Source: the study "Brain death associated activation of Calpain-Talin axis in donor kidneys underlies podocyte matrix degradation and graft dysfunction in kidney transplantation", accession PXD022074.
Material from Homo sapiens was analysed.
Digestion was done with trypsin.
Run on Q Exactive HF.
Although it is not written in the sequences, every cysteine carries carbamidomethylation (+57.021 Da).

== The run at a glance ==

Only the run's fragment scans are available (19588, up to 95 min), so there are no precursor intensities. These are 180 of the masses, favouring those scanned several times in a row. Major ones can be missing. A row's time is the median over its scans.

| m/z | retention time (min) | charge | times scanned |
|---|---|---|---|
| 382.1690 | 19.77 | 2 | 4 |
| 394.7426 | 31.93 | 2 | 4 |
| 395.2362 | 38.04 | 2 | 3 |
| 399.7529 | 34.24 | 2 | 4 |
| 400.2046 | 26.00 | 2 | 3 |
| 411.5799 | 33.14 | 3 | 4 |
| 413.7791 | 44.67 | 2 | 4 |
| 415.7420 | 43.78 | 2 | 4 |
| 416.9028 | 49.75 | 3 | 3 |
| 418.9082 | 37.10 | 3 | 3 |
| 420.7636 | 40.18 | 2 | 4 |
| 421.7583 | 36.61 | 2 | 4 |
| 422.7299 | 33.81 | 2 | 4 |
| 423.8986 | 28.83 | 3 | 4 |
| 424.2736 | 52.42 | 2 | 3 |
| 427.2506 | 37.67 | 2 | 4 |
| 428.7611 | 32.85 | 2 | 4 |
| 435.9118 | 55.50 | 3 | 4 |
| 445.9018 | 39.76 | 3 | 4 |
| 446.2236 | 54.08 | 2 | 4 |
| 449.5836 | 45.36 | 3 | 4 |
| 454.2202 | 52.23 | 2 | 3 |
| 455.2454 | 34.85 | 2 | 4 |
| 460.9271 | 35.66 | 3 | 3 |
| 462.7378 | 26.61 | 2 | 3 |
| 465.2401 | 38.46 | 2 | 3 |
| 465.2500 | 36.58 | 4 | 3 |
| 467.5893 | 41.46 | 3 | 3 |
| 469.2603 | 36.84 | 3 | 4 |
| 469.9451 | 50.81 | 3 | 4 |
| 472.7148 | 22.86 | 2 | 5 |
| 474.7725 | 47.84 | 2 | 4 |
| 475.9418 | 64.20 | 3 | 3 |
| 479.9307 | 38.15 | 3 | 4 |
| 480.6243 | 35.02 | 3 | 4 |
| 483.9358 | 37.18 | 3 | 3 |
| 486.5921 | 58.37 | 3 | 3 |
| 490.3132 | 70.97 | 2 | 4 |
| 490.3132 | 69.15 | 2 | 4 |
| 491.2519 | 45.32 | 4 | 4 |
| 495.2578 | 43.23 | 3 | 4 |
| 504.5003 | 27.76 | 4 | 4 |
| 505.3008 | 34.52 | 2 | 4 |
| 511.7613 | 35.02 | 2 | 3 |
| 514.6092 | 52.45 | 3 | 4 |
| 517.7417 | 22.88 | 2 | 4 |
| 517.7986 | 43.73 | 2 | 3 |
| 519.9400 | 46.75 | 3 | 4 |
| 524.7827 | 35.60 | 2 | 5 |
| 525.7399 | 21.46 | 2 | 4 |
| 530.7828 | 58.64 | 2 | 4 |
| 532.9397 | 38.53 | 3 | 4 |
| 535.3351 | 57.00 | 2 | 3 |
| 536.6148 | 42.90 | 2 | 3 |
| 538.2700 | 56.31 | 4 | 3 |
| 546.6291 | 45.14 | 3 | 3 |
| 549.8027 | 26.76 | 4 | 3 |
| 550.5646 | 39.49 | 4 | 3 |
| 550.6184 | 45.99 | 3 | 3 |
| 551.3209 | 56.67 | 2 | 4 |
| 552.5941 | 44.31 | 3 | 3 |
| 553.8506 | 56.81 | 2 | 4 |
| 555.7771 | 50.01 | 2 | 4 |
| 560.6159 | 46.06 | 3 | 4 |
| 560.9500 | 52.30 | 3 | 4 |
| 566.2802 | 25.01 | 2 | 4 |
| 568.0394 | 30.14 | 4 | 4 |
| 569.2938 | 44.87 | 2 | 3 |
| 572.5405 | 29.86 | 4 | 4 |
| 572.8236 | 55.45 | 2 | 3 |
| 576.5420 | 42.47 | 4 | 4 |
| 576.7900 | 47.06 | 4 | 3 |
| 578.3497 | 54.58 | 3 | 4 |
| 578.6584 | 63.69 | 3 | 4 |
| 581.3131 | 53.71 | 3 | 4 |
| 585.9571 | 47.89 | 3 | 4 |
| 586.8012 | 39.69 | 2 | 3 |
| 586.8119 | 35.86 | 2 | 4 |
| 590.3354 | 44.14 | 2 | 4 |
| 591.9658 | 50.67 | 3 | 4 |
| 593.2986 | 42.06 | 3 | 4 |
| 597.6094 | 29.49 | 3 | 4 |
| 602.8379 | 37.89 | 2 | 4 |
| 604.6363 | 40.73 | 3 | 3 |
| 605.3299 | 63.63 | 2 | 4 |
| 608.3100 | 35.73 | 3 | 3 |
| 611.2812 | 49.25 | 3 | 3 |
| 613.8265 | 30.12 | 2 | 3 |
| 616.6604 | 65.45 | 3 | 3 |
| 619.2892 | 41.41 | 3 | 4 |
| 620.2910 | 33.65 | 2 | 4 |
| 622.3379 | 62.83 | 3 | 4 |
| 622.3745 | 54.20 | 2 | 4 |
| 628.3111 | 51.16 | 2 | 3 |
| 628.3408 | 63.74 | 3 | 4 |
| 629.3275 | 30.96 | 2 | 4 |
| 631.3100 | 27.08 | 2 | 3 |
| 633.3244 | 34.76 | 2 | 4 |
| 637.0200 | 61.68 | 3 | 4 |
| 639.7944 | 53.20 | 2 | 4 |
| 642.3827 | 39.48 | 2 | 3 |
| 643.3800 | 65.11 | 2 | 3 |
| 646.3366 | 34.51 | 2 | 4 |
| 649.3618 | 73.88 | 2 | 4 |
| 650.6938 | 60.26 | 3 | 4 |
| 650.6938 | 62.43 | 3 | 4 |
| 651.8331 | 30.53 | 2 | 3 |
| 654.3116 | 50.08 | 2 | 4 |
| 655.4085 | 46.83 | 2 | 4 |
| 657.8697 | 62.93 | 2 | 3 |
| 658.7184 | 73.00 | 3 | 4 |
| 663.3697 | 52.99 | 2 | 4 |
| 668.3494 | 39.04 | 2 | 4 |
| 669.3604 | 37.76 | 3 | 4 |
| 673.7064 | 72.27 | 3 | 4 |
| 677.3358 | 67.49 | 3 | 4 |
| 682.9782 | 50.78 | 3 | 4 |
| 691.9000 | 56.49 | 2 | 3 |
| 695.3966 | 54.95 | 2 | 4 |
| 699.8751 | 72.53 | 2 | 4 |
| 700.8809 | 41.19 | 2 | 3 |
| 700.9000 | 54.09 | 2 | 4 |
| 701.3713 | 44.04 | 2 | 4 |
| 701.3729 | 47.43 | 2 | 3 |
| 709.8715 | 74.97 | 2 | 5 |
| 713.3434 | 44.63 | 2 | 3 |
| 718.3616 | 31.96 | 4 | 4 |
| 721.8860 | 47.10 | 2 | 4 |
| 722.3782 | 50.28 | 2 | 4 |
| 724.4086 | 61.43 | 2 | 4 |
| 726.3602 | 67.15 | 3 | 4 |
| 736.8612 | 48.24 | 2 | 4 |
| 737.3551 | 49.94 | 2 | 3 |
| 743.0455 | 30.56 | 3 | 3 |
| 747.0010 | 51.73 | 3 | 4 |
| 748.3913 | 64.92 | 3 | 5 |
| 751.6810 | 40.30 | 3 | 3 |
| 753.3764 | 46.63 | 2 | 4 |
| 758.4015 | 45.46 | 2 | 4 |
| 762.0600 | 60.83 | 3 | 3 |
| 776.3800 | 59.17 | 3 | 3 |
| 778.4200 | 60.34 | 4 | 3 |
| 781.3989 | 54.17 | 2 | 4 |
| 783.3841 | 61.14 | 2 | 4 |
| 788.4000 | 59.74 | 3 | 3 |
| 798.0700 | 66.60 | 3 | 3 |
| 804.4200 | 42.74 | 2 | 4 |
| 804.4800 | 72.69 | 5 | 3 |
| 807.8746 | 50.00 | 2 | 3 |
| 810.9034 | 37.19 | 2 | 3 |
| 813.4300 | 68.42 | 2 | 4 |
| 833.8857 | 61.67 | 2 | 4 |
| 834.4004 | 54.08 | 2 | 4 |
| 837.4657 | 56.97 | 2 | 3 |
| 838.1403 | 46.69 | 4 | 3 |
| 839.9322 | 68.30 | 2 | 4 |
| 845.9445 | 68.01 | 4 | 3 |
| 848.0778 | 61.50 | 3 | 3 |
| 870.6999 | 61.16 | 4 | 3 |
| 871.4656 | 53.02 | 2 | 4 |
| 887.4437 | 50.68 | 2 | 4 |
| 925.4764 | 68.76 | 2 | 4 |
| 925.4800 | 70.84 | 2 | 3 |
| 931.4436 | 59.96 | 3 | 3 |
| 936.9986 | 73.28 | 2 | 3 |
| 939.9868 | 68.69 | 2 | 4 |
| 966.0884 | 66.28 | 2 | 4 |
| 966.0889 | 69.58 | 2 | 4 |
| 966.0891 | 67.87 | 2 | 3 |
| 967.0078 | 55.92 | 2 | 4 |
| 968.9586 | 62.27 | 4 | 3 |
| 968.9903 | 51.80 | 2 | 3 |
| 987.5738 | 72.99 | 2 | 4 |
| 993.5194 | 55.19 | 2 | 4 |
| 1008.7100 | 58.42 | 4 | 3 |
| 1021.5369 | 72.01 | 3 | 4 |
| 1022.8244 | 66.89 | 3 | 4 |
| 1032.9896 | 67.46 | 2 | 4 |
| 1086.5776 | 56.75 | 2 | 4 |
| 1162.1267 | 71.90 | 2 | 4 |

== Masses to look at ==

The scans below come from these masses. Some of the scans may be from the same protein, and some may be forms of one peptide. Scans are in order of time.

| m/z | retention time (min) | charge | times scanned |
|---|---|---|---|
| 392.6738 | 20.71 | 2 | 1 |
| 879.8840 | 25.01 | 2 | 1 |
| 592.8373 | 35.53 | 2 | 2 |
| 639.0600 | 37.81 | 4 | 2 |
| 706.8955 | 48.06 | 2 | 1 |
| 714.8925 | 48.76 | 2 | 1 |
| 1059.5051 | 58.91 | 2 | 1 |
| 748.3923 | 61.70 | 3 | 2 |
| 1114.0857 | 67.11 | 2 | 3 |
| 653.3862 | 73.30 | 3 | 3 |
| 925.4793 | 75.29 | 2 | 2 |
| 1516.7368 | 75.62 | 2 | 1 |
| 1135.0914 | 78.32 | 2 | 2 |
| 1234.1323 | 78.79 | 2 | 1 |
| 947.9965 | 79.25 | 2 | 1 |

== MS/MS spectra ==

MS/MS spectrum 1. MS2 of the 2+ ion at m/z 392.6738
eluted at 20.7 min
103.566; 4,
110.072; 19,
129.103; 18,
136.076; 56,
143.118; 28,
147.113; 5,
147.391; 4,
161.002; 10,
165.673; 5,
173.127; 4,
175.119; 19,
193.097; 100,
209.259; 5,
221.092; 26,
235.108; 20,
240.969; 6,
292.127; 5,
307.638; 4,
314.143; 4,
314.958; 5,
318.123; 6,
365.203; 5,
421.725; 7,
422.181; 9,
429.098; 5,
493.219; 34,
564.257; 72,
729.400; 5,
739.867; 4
Marked peaks: 175.12 is y1 +R; 422.18 is y3 +SC; 493.22 is y4 +A; 564.26 is y5 +A; 221.09 is b2 +GY; 292.13 is b3 +A; 318.12 is y2-NH3; 193.10 is a2; 235.11 is internal YA; 136.08 is imm(Y)
Likeliest peptide: GYAASCR - highly likely
From: Transcription factor MafK (MAFK, O60675) (or a close relative)

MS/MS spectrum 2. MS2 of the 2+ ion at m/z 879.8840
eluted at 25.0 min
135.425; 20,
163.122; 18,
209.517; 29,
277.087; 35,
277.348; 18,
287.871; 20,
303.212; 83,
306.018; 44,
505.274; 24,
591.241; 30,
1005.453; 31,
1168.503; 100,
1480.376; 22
Marked peaks: 303.21 is y2 +KR; 1005.45 is y8; 277.09 is b2 +M(+15.99)E; 591.24 is b5 +SNL
Likeliest peptide: M(+15.99)ESNLYQDQSEDKR - highly likely
From: Small integral membrane protein 24 (SMIM24, O75264)

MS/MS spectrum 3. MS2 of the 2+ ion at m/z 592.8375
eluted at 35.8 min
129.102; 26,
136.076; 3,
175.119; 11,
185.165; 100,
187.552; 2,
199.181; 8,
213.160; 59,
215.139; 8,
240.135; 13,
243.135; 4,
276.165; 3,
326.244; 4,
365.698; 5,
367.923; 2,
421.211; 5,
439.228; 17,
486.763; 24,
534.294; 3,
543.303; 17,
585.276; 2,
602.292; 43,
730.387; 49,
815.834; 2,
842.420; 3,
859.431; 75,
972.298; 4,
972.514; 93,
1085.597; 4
Marked peaks: 175.12 is y1 +R; 276.17 is y2 +T; 439.23 is y3 +Y; 602.29 is y4 +Y; 730.39 is y5 +K; 365.70 is y5 2+; 859.43 is y6 +E; 972.51 is y7 +I; 486.76 is y7 2+; 1085.60 is y8 +I; 543.30 is y8 2+; 213.16 is b2 +VI; 326.24 is b3 +I; 534.29 is y8-H2O 2+; 185.17 is a2; 215.14 is internal IE-CO; 243.14 is internal IE; 136.08 is imm(Y)
Likeliest peptide: VIIEKYYTR - almost certain
From: Small ribosomal subunit protein eS17 (RPS17, P08708)

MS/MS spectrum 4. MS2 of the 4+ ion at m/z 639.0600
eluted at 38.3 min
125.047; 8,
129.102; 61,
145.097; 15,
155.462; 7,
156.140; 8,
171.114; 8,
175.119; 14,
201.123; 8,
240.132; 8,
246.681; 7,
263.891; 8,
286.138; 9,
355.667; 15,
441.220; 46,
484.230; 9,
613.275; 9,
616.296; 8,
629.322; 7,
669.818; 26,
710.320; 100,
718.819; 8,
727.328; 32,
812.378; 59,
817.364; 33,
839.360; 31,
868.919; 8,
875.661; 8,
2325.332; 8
Marked peaks: 175.12 is y1 +R; 441.22 is y3 +HE; 613.28 is y5 +GD; 710.32 is y6 +P; 355.67 is y6 2+; 839.36 is y7 +E; 484.23 is y8 2+ +K; 669.82 is y11 2+ +LEE; 727.33 is y12 2+ +D; 812.38 is y14 2+ +GL; 868.92 is y15 2+ +L; 616.30 is b6; 817.36 is b8 +SN; 718.82 is y12-NH3 2+; 145.10 is a2; 171.11 is internal LG; 286.14 is internal GLD
Likeliest peptide: TAKEGESNLGLDLEEKEPGDHER - almost certain
From: Small integral membrane protein 24 (SMIM24, O75264)

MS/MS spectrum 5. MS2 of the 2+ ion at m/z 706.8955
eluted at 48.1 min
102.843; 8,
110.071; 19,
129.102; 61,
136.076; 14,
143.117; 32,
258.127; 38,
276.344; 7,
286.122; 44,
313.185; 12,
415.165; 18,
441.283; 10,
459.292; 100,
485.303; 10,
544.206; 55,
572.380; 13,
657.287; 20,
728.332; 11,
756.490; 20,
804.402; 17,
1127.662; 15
Marked peaks: 459.29 is y4; 572.38 is y5 +I; 756.49 is y7 +AI; 1127.66 is y10 +EEI; 286.12 is b2 +(+26.02)-VC; 415.17 is b3 +E; 544.21 is b4 +E; 657.29 is b5 +I; 728.33 is b6 +A; 129.10 is y1-H2O; 441.28 is y4-H2O; 258.13 is a2; 313.19 is internal PSK
Likeliest peptide: (+26.02)-VCEEIAIIPSKK - highly likely
From: Small ribosomal subunit protein eS17 (RPS17, P08708)

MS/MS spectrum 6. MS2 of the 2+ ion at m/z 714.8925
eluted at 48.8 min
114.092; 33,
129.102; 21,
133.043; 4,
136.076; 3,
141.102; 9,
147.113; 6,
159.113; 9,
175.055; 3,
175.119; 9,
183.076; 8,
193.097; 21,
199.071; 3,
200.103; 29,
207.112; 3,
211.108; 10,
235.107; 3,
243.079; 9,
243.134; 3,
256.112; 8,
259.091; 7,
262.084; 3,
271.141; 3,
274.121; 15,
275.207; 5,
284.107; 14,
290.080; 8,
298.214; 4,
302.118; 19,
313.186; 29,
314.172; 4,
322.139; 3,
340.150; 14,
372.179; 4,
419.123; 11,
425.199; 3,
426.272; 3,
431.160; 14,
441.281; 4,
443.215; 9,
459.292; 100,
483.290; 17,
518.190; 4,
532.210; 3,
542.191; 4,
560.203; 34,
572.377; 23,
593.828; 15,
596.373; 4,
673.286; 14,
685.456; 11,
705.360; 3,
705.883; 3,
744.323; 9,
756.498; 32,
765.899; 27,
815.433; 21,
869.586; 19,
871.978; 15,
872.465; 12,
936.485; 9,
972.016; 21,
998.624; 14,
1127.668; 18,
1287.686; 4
Relative to scan 5, the neutral mass is about 15.99 Da heavier. Shared peaks include scan 5's y4, y5, y7 and y10. Moved by the same mass: scan 5's b2 to 302.12, b3 to 431.16, b4 to 560.20, b5 to 673.29, b6 to 744.32.
Marked peaks: 147.11 is y1 +K; 275.21 is y2 +K; 459.29 is y4 +PS; 572.38 is y5 +I; 685.46 is y6 +I; 756.50 is y7 +A; 869.59 is y8 +I; 998.62 is y9 +E; 1127.67 is y10 +E; 302.12 is b2 +(+42.01)-VC; 431.16 is b3 +E; 560.20 is b4 +E; 673.29 is b5 +I; 744.32 is b6 +A; 129.10 is y1-H2O; 441.28 is y4-H2O; 284.11 is b2-H2O; 542.19 is b4-H2O; 114.09 is a1; 274.12 is a2; 532.21 is a4; 705.88 is prec-H2O 2+; 243.13 is internal EI; 259.09 is internal EE; 262.08 is internal CE-CO; 290.08 is internal CE; 298.21 is internal IAI; 313.19 is internal PSK; 314.17 is internal EIA; 372.18 is internal EEI; 419.12 is internal CEE; 426.27 is internal IPSK; 443.22 is internal EEIA; 133.04 is imm(C(cam))
Likeliest peptide: (+42.01)-VCEEIAIIPSKK - highly likely
From: Small ribosomal subunit protein eS17 (RPS17, P08708)

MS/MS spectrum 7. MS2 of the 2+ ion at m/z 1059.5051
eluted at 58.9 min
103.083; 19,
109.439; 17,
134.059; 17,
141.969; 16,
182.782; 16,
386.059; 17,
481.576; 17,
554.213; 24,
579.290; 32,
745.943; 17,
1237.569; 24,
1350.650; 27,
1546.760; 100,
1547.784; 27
Marked peaks: 579.29 is y5; 1237.57 is y11; 1350.65 is y12 +L; 1546.76 is y14 +PV; 554.21 is b6-H2O
Likeliest peptide: EAGENAPVLSDDELVSMSVR - about even
From: Transcription factor MafK (MAFK, O60675), if the peptide is right

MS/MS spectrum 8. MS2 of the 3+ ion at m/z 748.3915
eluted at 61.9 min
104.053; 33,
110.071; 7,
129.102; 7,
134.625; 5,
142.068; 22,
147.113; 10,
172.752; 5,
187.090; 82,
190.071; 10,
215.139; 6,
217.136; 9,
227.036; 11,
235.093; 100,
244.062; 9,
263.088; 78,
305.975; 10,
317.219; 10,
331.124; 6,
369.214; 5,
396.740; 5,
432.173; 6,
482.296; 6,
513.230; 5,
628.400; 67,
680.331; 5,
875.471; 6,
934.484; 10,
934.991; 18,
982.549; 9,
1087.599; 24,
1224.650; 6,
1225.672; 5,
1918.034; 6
Marked peaks: 147.11 is y1 +K; 317.22 is y3 +GL; 628.40 is y6 +PTL; 1087.60 is y10; 1224.65 is y11 +H; 934.48 is y17 2+; 263.09 is b2 +MM; 129.10 is y1-H2O; 875.47 is y16-NH3 2+; 235.09 is a2; 215.14 is internal IT; 331.12 is internal SQD; 369.21 is internal AVPT; 432.17 is internal TSQD; 482.30 is internal PTLGL; 104.05 is imm(M); 110.07 is imm(H); 934.99 is y17 2+ iso1
Likeliest peptide: MMITSQDVLHSW(+15.99)AVPTLGLK - less likely
From: Cytochrome c oxidase subunit 2 (MT-CO2, P00403), if the peptide is right

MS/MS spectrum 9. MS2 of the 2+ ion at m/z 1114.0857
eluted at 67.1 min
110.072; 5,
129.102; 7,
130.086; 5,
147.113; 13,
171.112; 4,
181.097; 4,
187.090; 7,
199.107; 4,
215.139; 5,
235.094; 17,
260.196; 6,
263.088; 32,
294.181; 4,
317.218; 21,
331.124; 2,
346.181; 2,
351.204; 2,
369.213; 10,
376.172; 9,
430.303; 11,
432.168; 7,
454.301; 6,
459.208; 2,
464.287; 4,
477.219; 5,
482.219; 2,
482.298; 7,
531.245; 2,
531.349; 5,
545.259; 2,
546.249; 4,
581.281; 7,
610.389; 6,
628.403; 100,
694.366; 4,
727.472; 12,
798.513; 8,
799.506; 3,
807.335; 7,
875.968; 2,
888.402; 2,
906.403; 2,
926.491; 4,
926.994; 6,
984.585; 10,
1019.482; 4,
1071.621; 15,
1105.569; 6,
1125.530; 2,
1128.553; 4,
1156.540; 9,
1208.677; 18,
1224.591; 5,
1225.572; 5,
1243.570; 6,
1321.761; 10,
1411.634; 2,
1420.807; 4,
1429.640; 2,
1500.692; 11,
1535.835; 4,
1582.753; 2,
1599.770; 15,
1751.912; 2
Marked peaks: 147.11 is y1 +K; 260.20 is y2 +L; 317.22 is y3 +G; 430.30 is y4 +L; 531.35 is y5 +T; 628.40 is y6 +P; 727.47 is y7 +V; 798.51 is y8 +A; 984.59 is y9 +W; 1071.62 is y10 +S; 1208.68 is y11 +H; 1321.76 is y12 +L; 875.97 is y16 2+; 926.49 is y17 2+ +T; 263.09 is b2 +MM; 376.17 is b3 +I; 477.22 is b4 +T; 807.34 is b7 +SQD; 906.40 is b8 +V; 1019.48 is b9 +L; 1156.54 is b10 +H; 1243.57 is b11 +S; 1429.64 is b12 +W; 1500.69 is b13 +A; 1599.77 is b14 +V; 129.10 is y1-H2O; 130.09 is y1-NH3; 610.39 is y6-H2O; 459.21 is b4-H2O; 546.25 is b5-H2O; 888.40 is b8-H2O; 1225.57 is b11-H2O; 1411.63 is b12-H2O; 1582.75 is b14-NH3; 235.09 is a2; 1128.55 is a10; 1105.57 is prec-NH3 2+; 171.11 is internal AV; 181.10 is internal PT-H2O; 199.11 is internal PT; 215.14 is internal IT; 331.12 is internal SQD; 346.18 is internal MIT; 369.21 is internal AVPT; 432.17 is internal TSQD; 482.30 is internal PTLGL; 110.07 is imm(H); 926.99 is y17 2+ iso1
Likeliest peptide: MMITSQDVLHSWAVPTLGLK - almost certain
From: Cytochrome c oxidase subunit 2 (MT-CO2, P00403)

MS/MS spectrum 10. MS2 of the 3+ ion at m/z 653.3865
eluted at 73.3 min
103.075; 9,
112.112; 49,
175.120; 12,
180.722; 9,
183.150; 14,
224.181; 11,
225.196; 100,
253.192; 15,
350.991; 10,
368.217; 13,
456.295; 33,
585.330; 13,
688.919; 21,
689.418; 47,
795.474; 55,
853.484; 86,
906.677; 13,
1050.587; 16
Marked peaks: 175.12 is y1 +R; 456.30 is y4 +API; 585.33 is y5 +E; 795.47 is y7 +PI; 688.92 is y12 2+; 853.48 is y15 2+ +DVD; 253.19 is b2 +(+26.02)-LL; 368.22 is b3 +D; 1050.59 is b9; 112.11 is a1; 225.20 is a2
Likeliest peptide: (+26.02)-LLDVDNRVVLPIEAPIR - highly likely
From: Cytochrome c oxidase subunit 2 (MT-CO2, P00403)

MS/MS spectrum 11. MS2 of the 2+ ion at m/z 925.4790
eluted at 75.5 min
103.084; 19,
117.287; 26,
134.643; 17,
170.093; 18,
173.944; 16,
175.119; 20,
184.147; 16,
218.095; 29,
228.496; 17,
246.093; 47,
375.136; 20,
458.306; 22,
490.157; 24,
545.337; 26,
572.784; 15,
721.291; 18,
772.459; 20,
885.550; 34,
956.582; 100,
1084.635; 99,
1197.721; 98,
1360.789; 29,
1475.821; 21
Marked peaks: 175.12 is y1 +R; 458.31 is y4 +LAV; 545.34 is y5 +S; 772.46 is y7 +NI; 885.55 is y8 +L; 956.58 is y9 +A; 1084.64 is y10 +Q; 1197.72 is y11 +L; 1360.79 is y12 +Y; 1475.82 is y13 +D; 246.09 is b2 +NM; 375.14 is b3 +E; 490.16 is b4 +D; 218.10 is a2
Likeliest peptide: NMEDYLQALNISLAVR - almost certain
From: Retinol-binding protein 5 (RBP5, P82980)

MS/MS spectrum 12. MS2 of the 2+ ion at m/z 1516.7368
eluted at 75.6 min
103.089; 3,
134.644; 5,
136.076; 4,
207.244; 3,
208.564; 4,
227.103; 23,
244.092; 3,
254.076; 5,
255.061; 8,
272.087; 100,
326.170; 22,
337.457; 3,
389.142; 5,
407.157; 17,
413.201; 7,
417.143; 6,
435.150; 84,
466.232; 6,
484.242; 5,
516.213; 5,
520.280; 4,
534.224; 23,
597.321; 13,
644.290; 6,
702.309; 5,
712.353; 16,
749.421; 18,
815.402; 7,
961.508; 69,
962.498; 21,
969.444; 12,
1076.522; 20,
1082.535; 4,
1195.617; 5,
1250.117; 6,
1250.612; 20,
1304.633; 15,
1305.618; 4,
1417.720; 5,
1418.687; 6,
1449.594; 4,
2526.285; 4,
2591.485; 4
Marked peaks: 520.28 is y4; 749.42 is y6 +TK; 961.51 is y8 +PD; 1076.52 is y9 +D; 1304.63 is y11 +EV; 1417.72 is y12 +I; 1250.12 is y22 2+; 272.09 is b2 +(+42.01)-DN; 435.15 is b3 +Y; 534.22 is b4 +V; 254.08 is b2-H2O; 255.06 is b2-NH3; 417.14 is b3-H2O; 516.21 is b4-H2O; 244.09 is a2; 407.16 is a3; 227.10 is internal PE; 326.17 is internal VPE; 413.20 is internal PEVS; 484.24 is internal PEVSA; 597.32 is internal PEVSAL; 702.31 is internal PDTKEM; 136.08 is imm(Y)
Likeliest peptide: (+42.01)-DNYVPEVSALDQEIIEVDPDTKEMLK - less likely
From: Small ribosomal subunit protein eS17 (RPS17, P08708), if the peptide is right

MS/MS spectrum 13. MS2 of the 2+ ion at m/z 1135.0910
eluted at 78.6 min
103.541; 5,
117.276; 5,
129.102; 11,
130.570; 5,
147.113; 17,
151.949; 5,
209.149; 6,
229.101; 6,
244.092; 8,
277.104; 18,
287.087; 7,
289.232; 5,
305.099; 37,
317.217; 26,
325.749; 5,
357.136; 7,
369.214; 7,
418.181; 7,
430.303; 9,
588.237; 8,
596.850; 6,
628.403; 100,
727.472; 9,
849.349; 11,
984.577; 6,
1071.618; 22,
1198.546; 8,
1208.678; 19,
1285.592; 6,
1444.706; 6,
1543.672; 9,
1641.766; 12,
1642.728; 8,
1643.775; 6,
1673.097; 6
Compared with scan 9, the neutral mass is about 42.01 Da heavier. Shared peaks include that scan's y1, y3, y4, y6, y7, y9, y10 and y11. Moved by the same mass: scan 9's b2 to 305.10, b3 to 418.18, b7 to 849.35, b10 to 1198.55, b11 to 1285.59.
Marked peaks: 147.11 is y1 +K; 317.22 is y3 +GL; 430.30 is y4 +L; 628.40 is y6 +PT; 727.47 is y7 +V; 984.58 is y9 +WA; 1071.62 is y10 +S; 1208.68 is y11 +H; 305.10 is b2 +(+26.02)-MM(+15.99); 418.18 is b3 +I; 849.35 is b7; 1198.55 is b10 +VLH; 1285.59 is b11 +S; 1641.77 is b14 +WAV; 129.10 is y1-H2O; 287.09 is b2-H2O; 277.10 is a2; 244.09 is internal QD; 369.21 is internal AVPT
Likeliest peptide: (+26.02)-MM(+15.99)ITSQDVLHSWAVPTLGLK - more likely than not; or (+26.02)-M(+15.99)MITSQDVLHSWAVPTLGLK - less likely
Localization is not certain.
From: Cytochrome c oxidase subunit 2 (MT-CO2, P00403)

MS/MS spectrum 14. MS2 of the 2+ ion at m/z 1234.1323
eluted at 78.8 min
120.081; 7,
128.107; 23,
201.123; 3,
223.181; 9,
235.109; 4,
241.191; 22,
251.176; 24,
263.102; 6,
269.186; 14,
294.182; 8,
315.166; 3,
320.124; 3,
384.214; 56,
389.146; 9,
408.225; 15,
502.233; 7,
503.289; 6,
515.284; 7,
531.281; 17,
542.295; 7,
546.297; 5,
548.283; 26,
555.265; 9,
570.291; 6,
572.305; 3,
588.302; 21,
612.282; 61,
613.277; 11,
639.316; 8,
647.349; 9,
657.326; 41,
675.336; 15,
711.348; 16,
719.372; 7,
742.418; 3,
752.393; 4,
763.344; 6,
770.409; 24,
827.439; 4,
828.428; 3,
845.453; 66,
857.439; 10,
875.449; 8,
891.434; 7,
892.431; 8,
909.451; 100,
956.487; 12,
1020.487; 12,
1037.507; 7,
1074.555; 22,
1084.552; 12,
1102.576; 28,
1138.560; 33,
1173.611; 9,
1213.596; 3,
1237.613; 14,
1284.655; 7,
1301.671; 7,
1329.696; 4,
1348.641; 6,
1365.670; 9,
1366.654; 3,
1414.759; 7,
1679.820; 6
Marked peaks: 294.18 is y2 +FK; 408.23 is y3 +N; 555.27 is y4 +M(+15.99); 612.28 is y5 +G; 711.35 is y6 +V; 909.45 is y8 +PT; 1037.51 is y9 +Q; 1138.56 is y10 +T; 1237.61 is y11 +V; 1365.67 is y12 +Q; 1679.82 is y15 +SNL; 269.19 is b2 +(+42.01)-LL; 384.21 is b3 +D; 531.28 is b4 +F; 588.30 is b5 +G; 675.34 is b6 +S; 875.45 is b8 +LS; 1102.58 is b10 +NL; 1329.70 is b12 +QV; 548.28 is y5-CH4SO; 647.35 is y6-CH4SO; 845.45 is y8-CH4SO; 891.43 is y8-H2O; 892.43 is y8-NH3; 1020.49 is y9-NH3; 1074.56 is y10-CH4SO; 1348.64 is y12-NH3; 1414.76 is y13-CH4SO; 251.18 is b2-H2O; 570.29 is b5-H2O; 657.33 is b6-H2O; 770.41 is b7-H2O; 857.44 is b8-H2O; 1084.55 is b10-H2O; 1213.60 is b11-NH3; 128.11 is a1; 241.19 is a2; 503.29 is a4; 201.12 is internal SL; 235.11 is internal DF-CO; 263.10 is internal DF; 315.17 is internal LSN; 320.12 is internal DFG; 502.23 is internal PTVGM(+15.99); 120.08 is imm(F)
Likeliest peptide: (+42.01)-LLDFGSLSNLQVTQPTVGM(+15.99)NFK - highly likely
From: Small ribosomal subunit protein eS17 (RPS17, P08708)

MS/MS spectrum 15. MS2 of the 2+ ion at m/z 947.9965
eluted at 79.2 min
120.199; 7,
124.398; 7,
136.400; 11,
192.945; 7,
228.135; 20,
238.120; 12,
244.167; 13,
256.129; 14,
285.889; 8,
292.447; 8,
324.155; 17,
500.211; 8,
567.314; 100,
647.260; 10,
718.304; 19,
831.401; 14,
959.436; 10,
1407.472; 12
Marked peaks: 244.17 is y2 +PK; 567.31 is y5 +PPE; 256.13 is b2 +(+42.01)-NV; 647.26 is b5 +FDE; 718.30 is b6 +A; 831.40 is b7 +I; 238.12 is b2-H2O; 500.21 is b4-H2O; 228.14 is a2; 324.16 is internal EPP
Likeliest peptide: (+42.01)-NVFDEAILAALEPPEPK - about even
From: Cell division control protein 42 homolog (CDC42, P60953), if the peptide is right

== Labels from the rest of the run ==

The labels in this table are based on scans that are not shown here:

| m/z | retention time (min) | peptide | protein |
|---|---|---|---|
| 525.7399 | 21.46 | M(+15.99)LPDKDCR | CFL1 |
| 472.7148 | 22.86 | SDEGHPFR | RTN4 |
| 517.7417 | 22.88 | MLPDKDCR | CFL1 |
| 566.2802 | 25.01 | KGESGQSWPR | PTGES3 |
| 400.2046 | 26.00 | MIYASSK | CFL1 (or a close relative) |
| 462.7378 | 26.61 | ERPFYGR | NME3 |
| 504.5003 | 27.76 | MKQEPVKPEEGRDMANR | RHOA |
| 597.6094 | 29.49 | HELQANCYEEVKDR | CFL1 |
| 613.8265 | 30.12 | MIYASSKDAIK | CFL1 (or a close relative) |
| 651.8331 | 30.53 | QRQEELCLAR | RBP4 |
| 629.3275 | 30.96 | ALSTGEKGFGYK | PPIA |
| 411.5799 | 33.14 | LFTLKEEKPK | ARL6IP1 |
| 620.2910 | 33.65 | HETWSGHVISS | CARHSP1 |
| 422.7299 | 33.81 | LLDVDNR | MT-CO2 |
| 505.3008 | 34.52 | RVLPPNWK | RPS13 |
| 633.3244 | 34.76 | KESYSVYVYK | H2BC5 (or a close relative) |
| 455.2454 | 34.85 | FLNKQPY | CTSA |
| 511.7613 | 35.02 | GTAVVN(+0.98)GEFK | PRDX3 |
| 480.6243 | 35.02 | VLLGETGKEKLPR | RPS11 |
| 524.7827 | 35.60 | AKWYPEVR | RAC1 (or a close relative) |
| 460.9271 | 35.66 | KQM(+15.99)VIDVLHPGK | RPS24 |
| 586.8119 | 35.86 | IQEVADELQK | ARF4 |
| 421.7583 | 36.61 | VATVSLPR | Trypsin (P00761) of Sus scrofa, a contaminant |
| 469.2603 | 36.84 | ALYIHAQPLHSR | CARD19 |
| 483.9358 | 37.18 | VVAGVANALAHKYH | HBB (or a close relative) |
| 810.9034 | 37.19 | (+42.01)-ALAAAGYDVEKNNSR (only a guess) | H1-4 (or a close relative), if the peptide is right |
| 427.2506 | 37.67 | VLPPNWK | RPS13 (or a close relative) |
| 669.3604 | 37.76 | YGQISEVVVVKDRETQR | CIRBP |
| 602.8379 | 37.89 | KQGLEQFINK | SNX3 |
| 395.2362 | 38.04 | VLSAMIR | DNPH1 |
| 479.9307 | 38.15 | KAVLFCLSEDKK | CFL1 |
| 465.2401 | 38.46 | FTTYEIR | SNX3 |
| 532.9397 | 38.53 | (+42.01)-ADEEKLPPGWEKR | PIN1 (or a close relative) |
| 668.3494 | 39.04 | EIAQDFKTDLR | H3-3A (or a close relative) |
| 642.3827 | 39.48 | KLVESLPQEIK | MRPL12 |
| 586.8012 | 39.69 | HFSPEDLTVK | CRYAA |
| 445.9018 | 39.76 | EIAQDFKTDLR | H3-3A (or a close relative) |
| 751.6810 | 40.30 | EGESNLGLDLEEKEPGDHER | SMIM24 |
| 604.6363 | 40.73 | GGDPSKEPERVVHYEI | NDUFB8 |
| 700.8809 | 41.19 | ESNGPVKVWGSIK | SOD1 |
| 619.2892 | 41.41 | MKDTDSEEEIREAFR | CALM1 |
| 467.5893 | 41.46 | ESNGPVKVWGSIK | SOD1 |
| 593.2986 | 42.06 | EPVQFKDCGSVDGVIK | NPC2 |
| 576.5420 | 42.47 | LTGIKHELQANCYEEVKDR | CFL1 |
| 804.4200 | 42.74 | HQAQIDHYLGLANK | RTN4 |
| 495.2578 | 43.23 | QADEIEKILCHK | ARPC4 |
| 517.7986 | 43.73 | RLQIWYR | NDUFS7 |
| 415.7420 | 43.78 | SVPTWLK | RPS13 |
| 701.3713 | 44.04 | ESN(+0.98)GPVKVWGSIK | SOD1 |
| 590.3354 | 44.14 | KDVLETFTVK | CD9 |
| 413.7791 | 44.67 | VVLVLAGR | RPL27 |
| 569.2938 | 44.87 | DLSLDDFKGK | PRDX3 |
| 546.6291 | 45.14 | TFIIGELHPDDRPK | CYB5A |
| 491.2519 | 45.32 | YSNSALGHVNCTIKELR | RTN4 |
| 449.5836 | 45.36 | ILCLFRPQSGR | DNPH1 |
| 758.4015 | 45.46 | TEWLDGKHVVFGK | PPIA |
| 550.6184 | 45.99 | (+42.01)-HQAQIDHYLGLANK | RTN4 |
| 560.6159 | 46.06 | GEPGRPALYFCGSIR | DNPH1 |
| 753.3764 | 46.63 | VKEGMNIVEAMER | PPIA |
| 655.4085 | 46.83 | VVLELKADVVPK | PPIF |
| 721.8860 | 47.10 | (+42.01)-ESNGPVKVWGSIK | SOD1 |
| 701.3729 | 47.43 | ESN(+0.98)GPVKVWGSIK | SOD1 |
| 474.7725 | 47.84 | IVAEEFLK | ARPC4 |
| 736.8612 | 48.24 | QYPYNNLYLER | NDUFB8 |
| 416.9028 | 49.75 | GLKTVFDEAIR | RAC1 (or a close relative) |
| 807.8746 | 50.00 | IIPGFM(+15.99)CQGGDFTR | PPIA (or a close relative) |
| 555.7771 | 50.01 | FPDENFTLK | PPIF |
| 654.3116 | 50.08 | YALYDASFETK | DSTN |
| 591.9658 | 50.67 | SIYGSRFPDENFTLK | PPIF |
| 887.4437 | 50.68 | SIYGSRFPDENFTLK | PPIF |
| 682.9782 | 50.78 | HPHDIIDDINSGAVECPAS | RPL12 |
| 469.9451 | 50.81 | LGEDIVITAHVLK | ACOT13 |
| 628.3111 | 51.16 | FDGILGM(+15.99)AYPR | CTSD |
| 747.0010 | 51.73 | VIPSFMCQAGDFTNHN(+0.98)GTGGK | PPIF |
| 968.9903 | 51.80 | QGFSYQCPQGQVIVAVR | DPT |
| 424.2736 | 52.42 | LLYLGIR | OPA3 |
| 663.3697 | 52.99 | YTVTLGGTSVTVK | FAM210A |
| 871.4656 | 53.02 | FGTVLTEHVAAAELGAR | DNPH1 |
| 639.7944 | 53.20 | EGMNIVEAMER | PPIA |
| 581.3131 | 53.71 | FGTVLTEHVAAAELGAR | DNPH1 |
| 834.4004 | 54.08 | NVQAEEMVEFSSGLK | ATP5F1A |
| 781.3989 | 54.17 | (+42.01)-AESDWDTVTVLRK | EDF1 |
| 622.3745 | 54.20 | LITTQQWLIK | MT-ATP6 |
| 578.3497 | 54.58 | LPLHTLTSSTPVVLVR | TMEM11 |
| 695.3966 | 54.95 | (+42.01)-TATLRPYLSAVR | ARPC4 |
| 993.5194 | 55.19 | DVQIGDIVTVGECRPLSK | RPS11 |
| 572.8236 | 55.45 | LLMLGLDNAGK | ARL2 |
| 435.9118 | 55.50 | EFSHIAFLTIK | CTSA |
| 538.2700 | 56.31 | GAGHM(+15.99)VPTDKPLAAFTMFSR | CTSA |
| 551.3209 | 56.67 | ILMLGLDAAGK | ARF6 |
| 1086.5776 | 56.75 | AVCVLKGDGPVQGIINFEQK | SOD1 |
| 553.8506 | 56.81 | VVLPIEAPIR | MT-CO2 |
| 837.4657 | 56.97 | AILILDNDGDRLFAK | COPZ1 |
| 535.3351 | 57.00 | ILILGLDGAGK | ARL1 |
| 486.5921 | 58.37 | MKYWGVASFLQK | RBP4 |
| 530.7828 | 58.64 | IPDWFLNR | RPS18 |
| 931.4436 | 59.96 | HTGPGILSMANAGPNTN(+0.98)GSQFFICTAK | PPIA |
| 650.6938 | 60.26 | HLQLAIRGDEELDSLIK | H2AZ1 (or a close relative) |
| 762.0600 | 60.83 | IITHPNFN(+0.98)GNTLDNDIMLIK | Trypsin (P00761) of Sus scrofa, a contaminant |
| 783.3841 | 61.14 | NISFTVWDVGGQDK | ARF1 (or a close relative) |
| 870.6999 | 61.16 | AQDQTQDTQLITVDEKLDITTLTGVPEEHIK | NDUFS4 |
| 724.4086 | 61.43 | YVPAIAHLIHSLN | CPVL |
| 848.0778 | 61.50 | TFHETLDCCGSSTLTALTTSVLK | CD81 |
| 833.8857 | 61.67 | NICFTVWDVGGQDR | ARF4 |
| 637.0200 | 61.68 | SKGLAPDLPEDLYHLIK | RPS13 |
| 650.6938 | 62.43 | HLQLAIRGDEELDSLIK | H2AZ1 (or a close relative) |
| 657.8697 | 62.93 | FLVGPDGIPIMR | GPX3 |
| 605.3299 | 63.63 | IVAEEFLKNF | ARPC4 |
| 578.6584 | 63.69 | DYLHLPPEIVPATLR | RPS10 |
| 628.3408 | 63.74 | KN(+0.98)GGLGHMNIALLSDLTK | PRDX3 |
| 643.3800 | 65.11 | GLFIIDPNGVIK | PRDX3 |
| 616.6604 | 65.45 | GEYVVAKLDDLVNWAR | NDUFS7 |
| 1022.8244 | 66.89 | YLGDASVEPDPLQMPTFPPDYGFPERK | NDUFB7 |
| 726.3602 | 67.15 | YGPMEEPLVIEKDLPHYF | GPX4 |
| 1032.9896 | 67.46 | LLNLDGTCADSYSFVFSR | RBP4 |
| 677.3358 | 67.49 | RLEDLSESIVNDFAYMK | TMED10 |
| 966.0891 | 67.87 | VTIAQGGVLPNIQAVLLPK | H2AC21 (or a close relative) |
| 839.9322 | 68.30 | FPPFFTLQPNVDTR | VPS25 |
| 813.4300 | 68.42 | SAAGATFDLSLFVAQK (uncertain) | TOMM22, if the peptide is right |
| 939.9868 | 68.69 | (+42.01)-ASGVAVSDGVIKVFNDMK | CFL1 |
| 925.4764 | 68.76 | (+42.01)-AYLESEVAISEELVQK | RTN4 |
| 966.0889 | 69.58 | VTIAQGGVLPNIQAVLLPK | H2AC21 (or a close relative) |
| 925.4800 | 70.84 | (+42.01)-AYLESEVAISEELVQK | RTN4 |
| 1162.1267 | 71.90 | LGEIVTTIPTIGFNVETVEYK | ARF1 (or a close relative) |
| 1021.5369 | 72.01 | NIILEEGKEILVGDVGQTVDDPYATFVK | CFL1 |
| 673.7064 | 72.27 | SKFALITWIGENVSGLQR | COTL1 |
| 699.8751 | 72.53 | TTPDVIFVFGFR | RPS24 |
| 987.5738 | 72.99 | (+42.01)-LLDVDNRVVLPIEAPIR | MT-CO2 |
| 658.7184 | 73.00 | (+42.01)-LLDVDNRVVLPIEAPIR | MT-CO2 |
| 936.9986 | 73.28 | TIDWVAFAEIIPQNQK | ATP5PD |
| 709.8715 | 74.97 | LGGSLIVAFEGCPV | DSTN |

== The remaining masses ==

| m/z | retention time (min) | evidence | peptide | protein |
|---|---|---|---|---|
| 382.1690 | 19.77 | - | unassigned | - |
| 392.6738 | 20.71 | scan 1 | GYAASCR | MAFK (or a close relative) |
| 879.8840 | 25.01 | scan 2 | M(+15.99)ESNLYQDQSEDKR | SMIM24 |
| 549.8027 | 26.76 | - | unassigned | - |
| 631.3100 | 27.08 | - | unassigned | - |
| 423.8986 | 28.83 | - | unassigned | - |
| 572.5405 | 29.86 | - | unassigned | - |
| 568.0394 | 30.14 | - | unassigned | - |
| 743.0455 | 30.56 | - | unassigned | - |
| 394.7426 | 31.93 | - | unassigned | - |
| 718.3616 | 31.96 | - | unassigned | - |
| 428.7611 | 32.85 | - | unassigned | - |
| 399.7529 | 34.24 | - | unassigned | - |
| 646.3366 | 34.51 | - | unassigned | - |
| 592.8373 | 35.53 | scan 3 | VIIEKYYTR | RPS17 |
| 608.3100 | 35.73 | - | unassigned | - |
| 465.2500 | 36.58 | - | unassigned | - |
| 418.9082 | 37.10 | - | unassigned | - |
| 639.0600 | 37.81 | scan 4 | TAKEGESNLGLDLEEKEPGDHER | SMIM24 |
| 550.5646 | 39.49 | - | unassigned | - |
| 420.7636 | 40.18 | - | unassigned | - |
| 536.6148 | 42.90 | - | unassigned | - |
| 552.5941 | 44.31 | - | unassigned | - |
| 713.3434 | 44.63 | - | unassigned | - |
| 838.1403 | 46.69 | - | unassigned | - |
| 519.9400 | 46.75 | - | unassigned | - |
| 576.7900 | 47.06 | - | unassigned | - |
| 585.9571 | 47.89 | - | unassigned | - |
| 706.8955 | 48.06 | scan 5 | (+26.02)-VCEEIAIIPSKK | RPS17 |
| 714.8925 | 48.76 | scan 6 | (+42.01)-VCEEIAIIPSKK | RPS17 |
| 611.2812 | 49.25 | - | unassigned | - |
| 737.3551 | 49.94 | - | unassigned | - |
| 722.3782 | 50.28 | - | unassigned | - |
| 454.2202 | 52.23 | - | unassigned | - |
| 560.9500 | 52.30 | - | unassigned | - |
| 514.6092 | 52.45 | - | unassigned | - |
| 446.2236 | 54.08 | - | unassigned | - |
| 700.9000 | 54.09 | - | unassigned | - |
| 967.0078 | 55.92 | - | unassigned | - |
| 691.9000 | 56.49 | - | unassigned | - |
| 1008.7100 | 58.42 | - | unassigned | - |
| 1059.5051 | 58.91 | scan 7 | EAGENAPVLSDDELVSMSVR (uncertain) | MAFK, if the peptide is right |
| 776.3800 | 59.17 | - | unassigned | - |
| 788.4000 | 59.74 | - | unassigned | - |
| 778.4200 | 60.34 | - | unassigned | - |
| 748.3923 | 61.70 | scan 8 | MMITSQDVLHSW(+15.99)AVPTLGLK (only a guess) | MT-CO2, if the peptide is right |
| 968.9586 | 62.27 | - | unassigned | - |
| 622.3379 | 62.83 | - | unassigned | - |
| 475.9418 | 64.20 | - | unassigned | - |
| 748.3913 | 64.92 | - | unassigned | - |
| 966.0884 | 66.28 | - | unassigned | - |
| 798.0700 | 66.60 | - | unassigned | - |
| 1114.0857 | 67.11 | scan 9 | MMITSQDVLHSWAVPTLGLK | MT-CO2 |
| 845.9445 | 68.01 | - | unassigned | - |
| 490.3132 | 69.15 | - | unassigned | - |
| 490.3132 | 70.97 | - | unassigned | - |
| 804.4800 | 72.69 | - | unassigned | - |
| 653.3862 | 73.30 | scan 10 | (+26.02)-LLDVDNRVVLPIEAPIR | MT-CO2 |
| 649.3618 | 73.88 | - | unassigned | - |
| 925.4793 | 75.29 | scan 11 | NMEDYLQALNISLAVR | RBP5 |
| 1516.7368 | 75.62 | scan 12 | (+42.01)-DNYVPEVSALDQEIIEVDPDTKEMLK (only a guess) | RPS17, if the peptide is right |
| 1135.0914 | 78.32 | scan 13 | (+26.02)-MM(+15.99)ITSQDVLHSWAVPTLGLK (site uncertain) | MT-CO2 |
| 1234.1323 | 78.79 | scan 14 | (+42.01)-LLDFGSLSNLQVTQPTVGM(+15.99)NFK | RPS17 |
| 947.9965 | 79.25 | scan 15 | (+42.01)-NVFDEAILAALEPPEPK (only a guess) | CDC42, if the peptide is right |

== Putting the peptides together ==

- Scans 2 and 4: 2 peptides of Small integral membrane protein 24 (SMIM24, O75264). These scans cover residues 71-84 and 102-124 of its 130 residues.
- Scans 3, 5, 6 and 14: 3 peptides of Small ribosomal subunit protein eS17 (RPS17, P08708). These scans cover residues 15-23, 34-45 and 108-129 of its 135 residues. Scan 12 may belong here too.
- Scans 9, 10 and 13: 2 peptides of Cytochrome c oxidase subunit 2 (MT-CO2, P00403). These scans cover residues 135-171 of its 227 residues. Scan 8 may belong here too.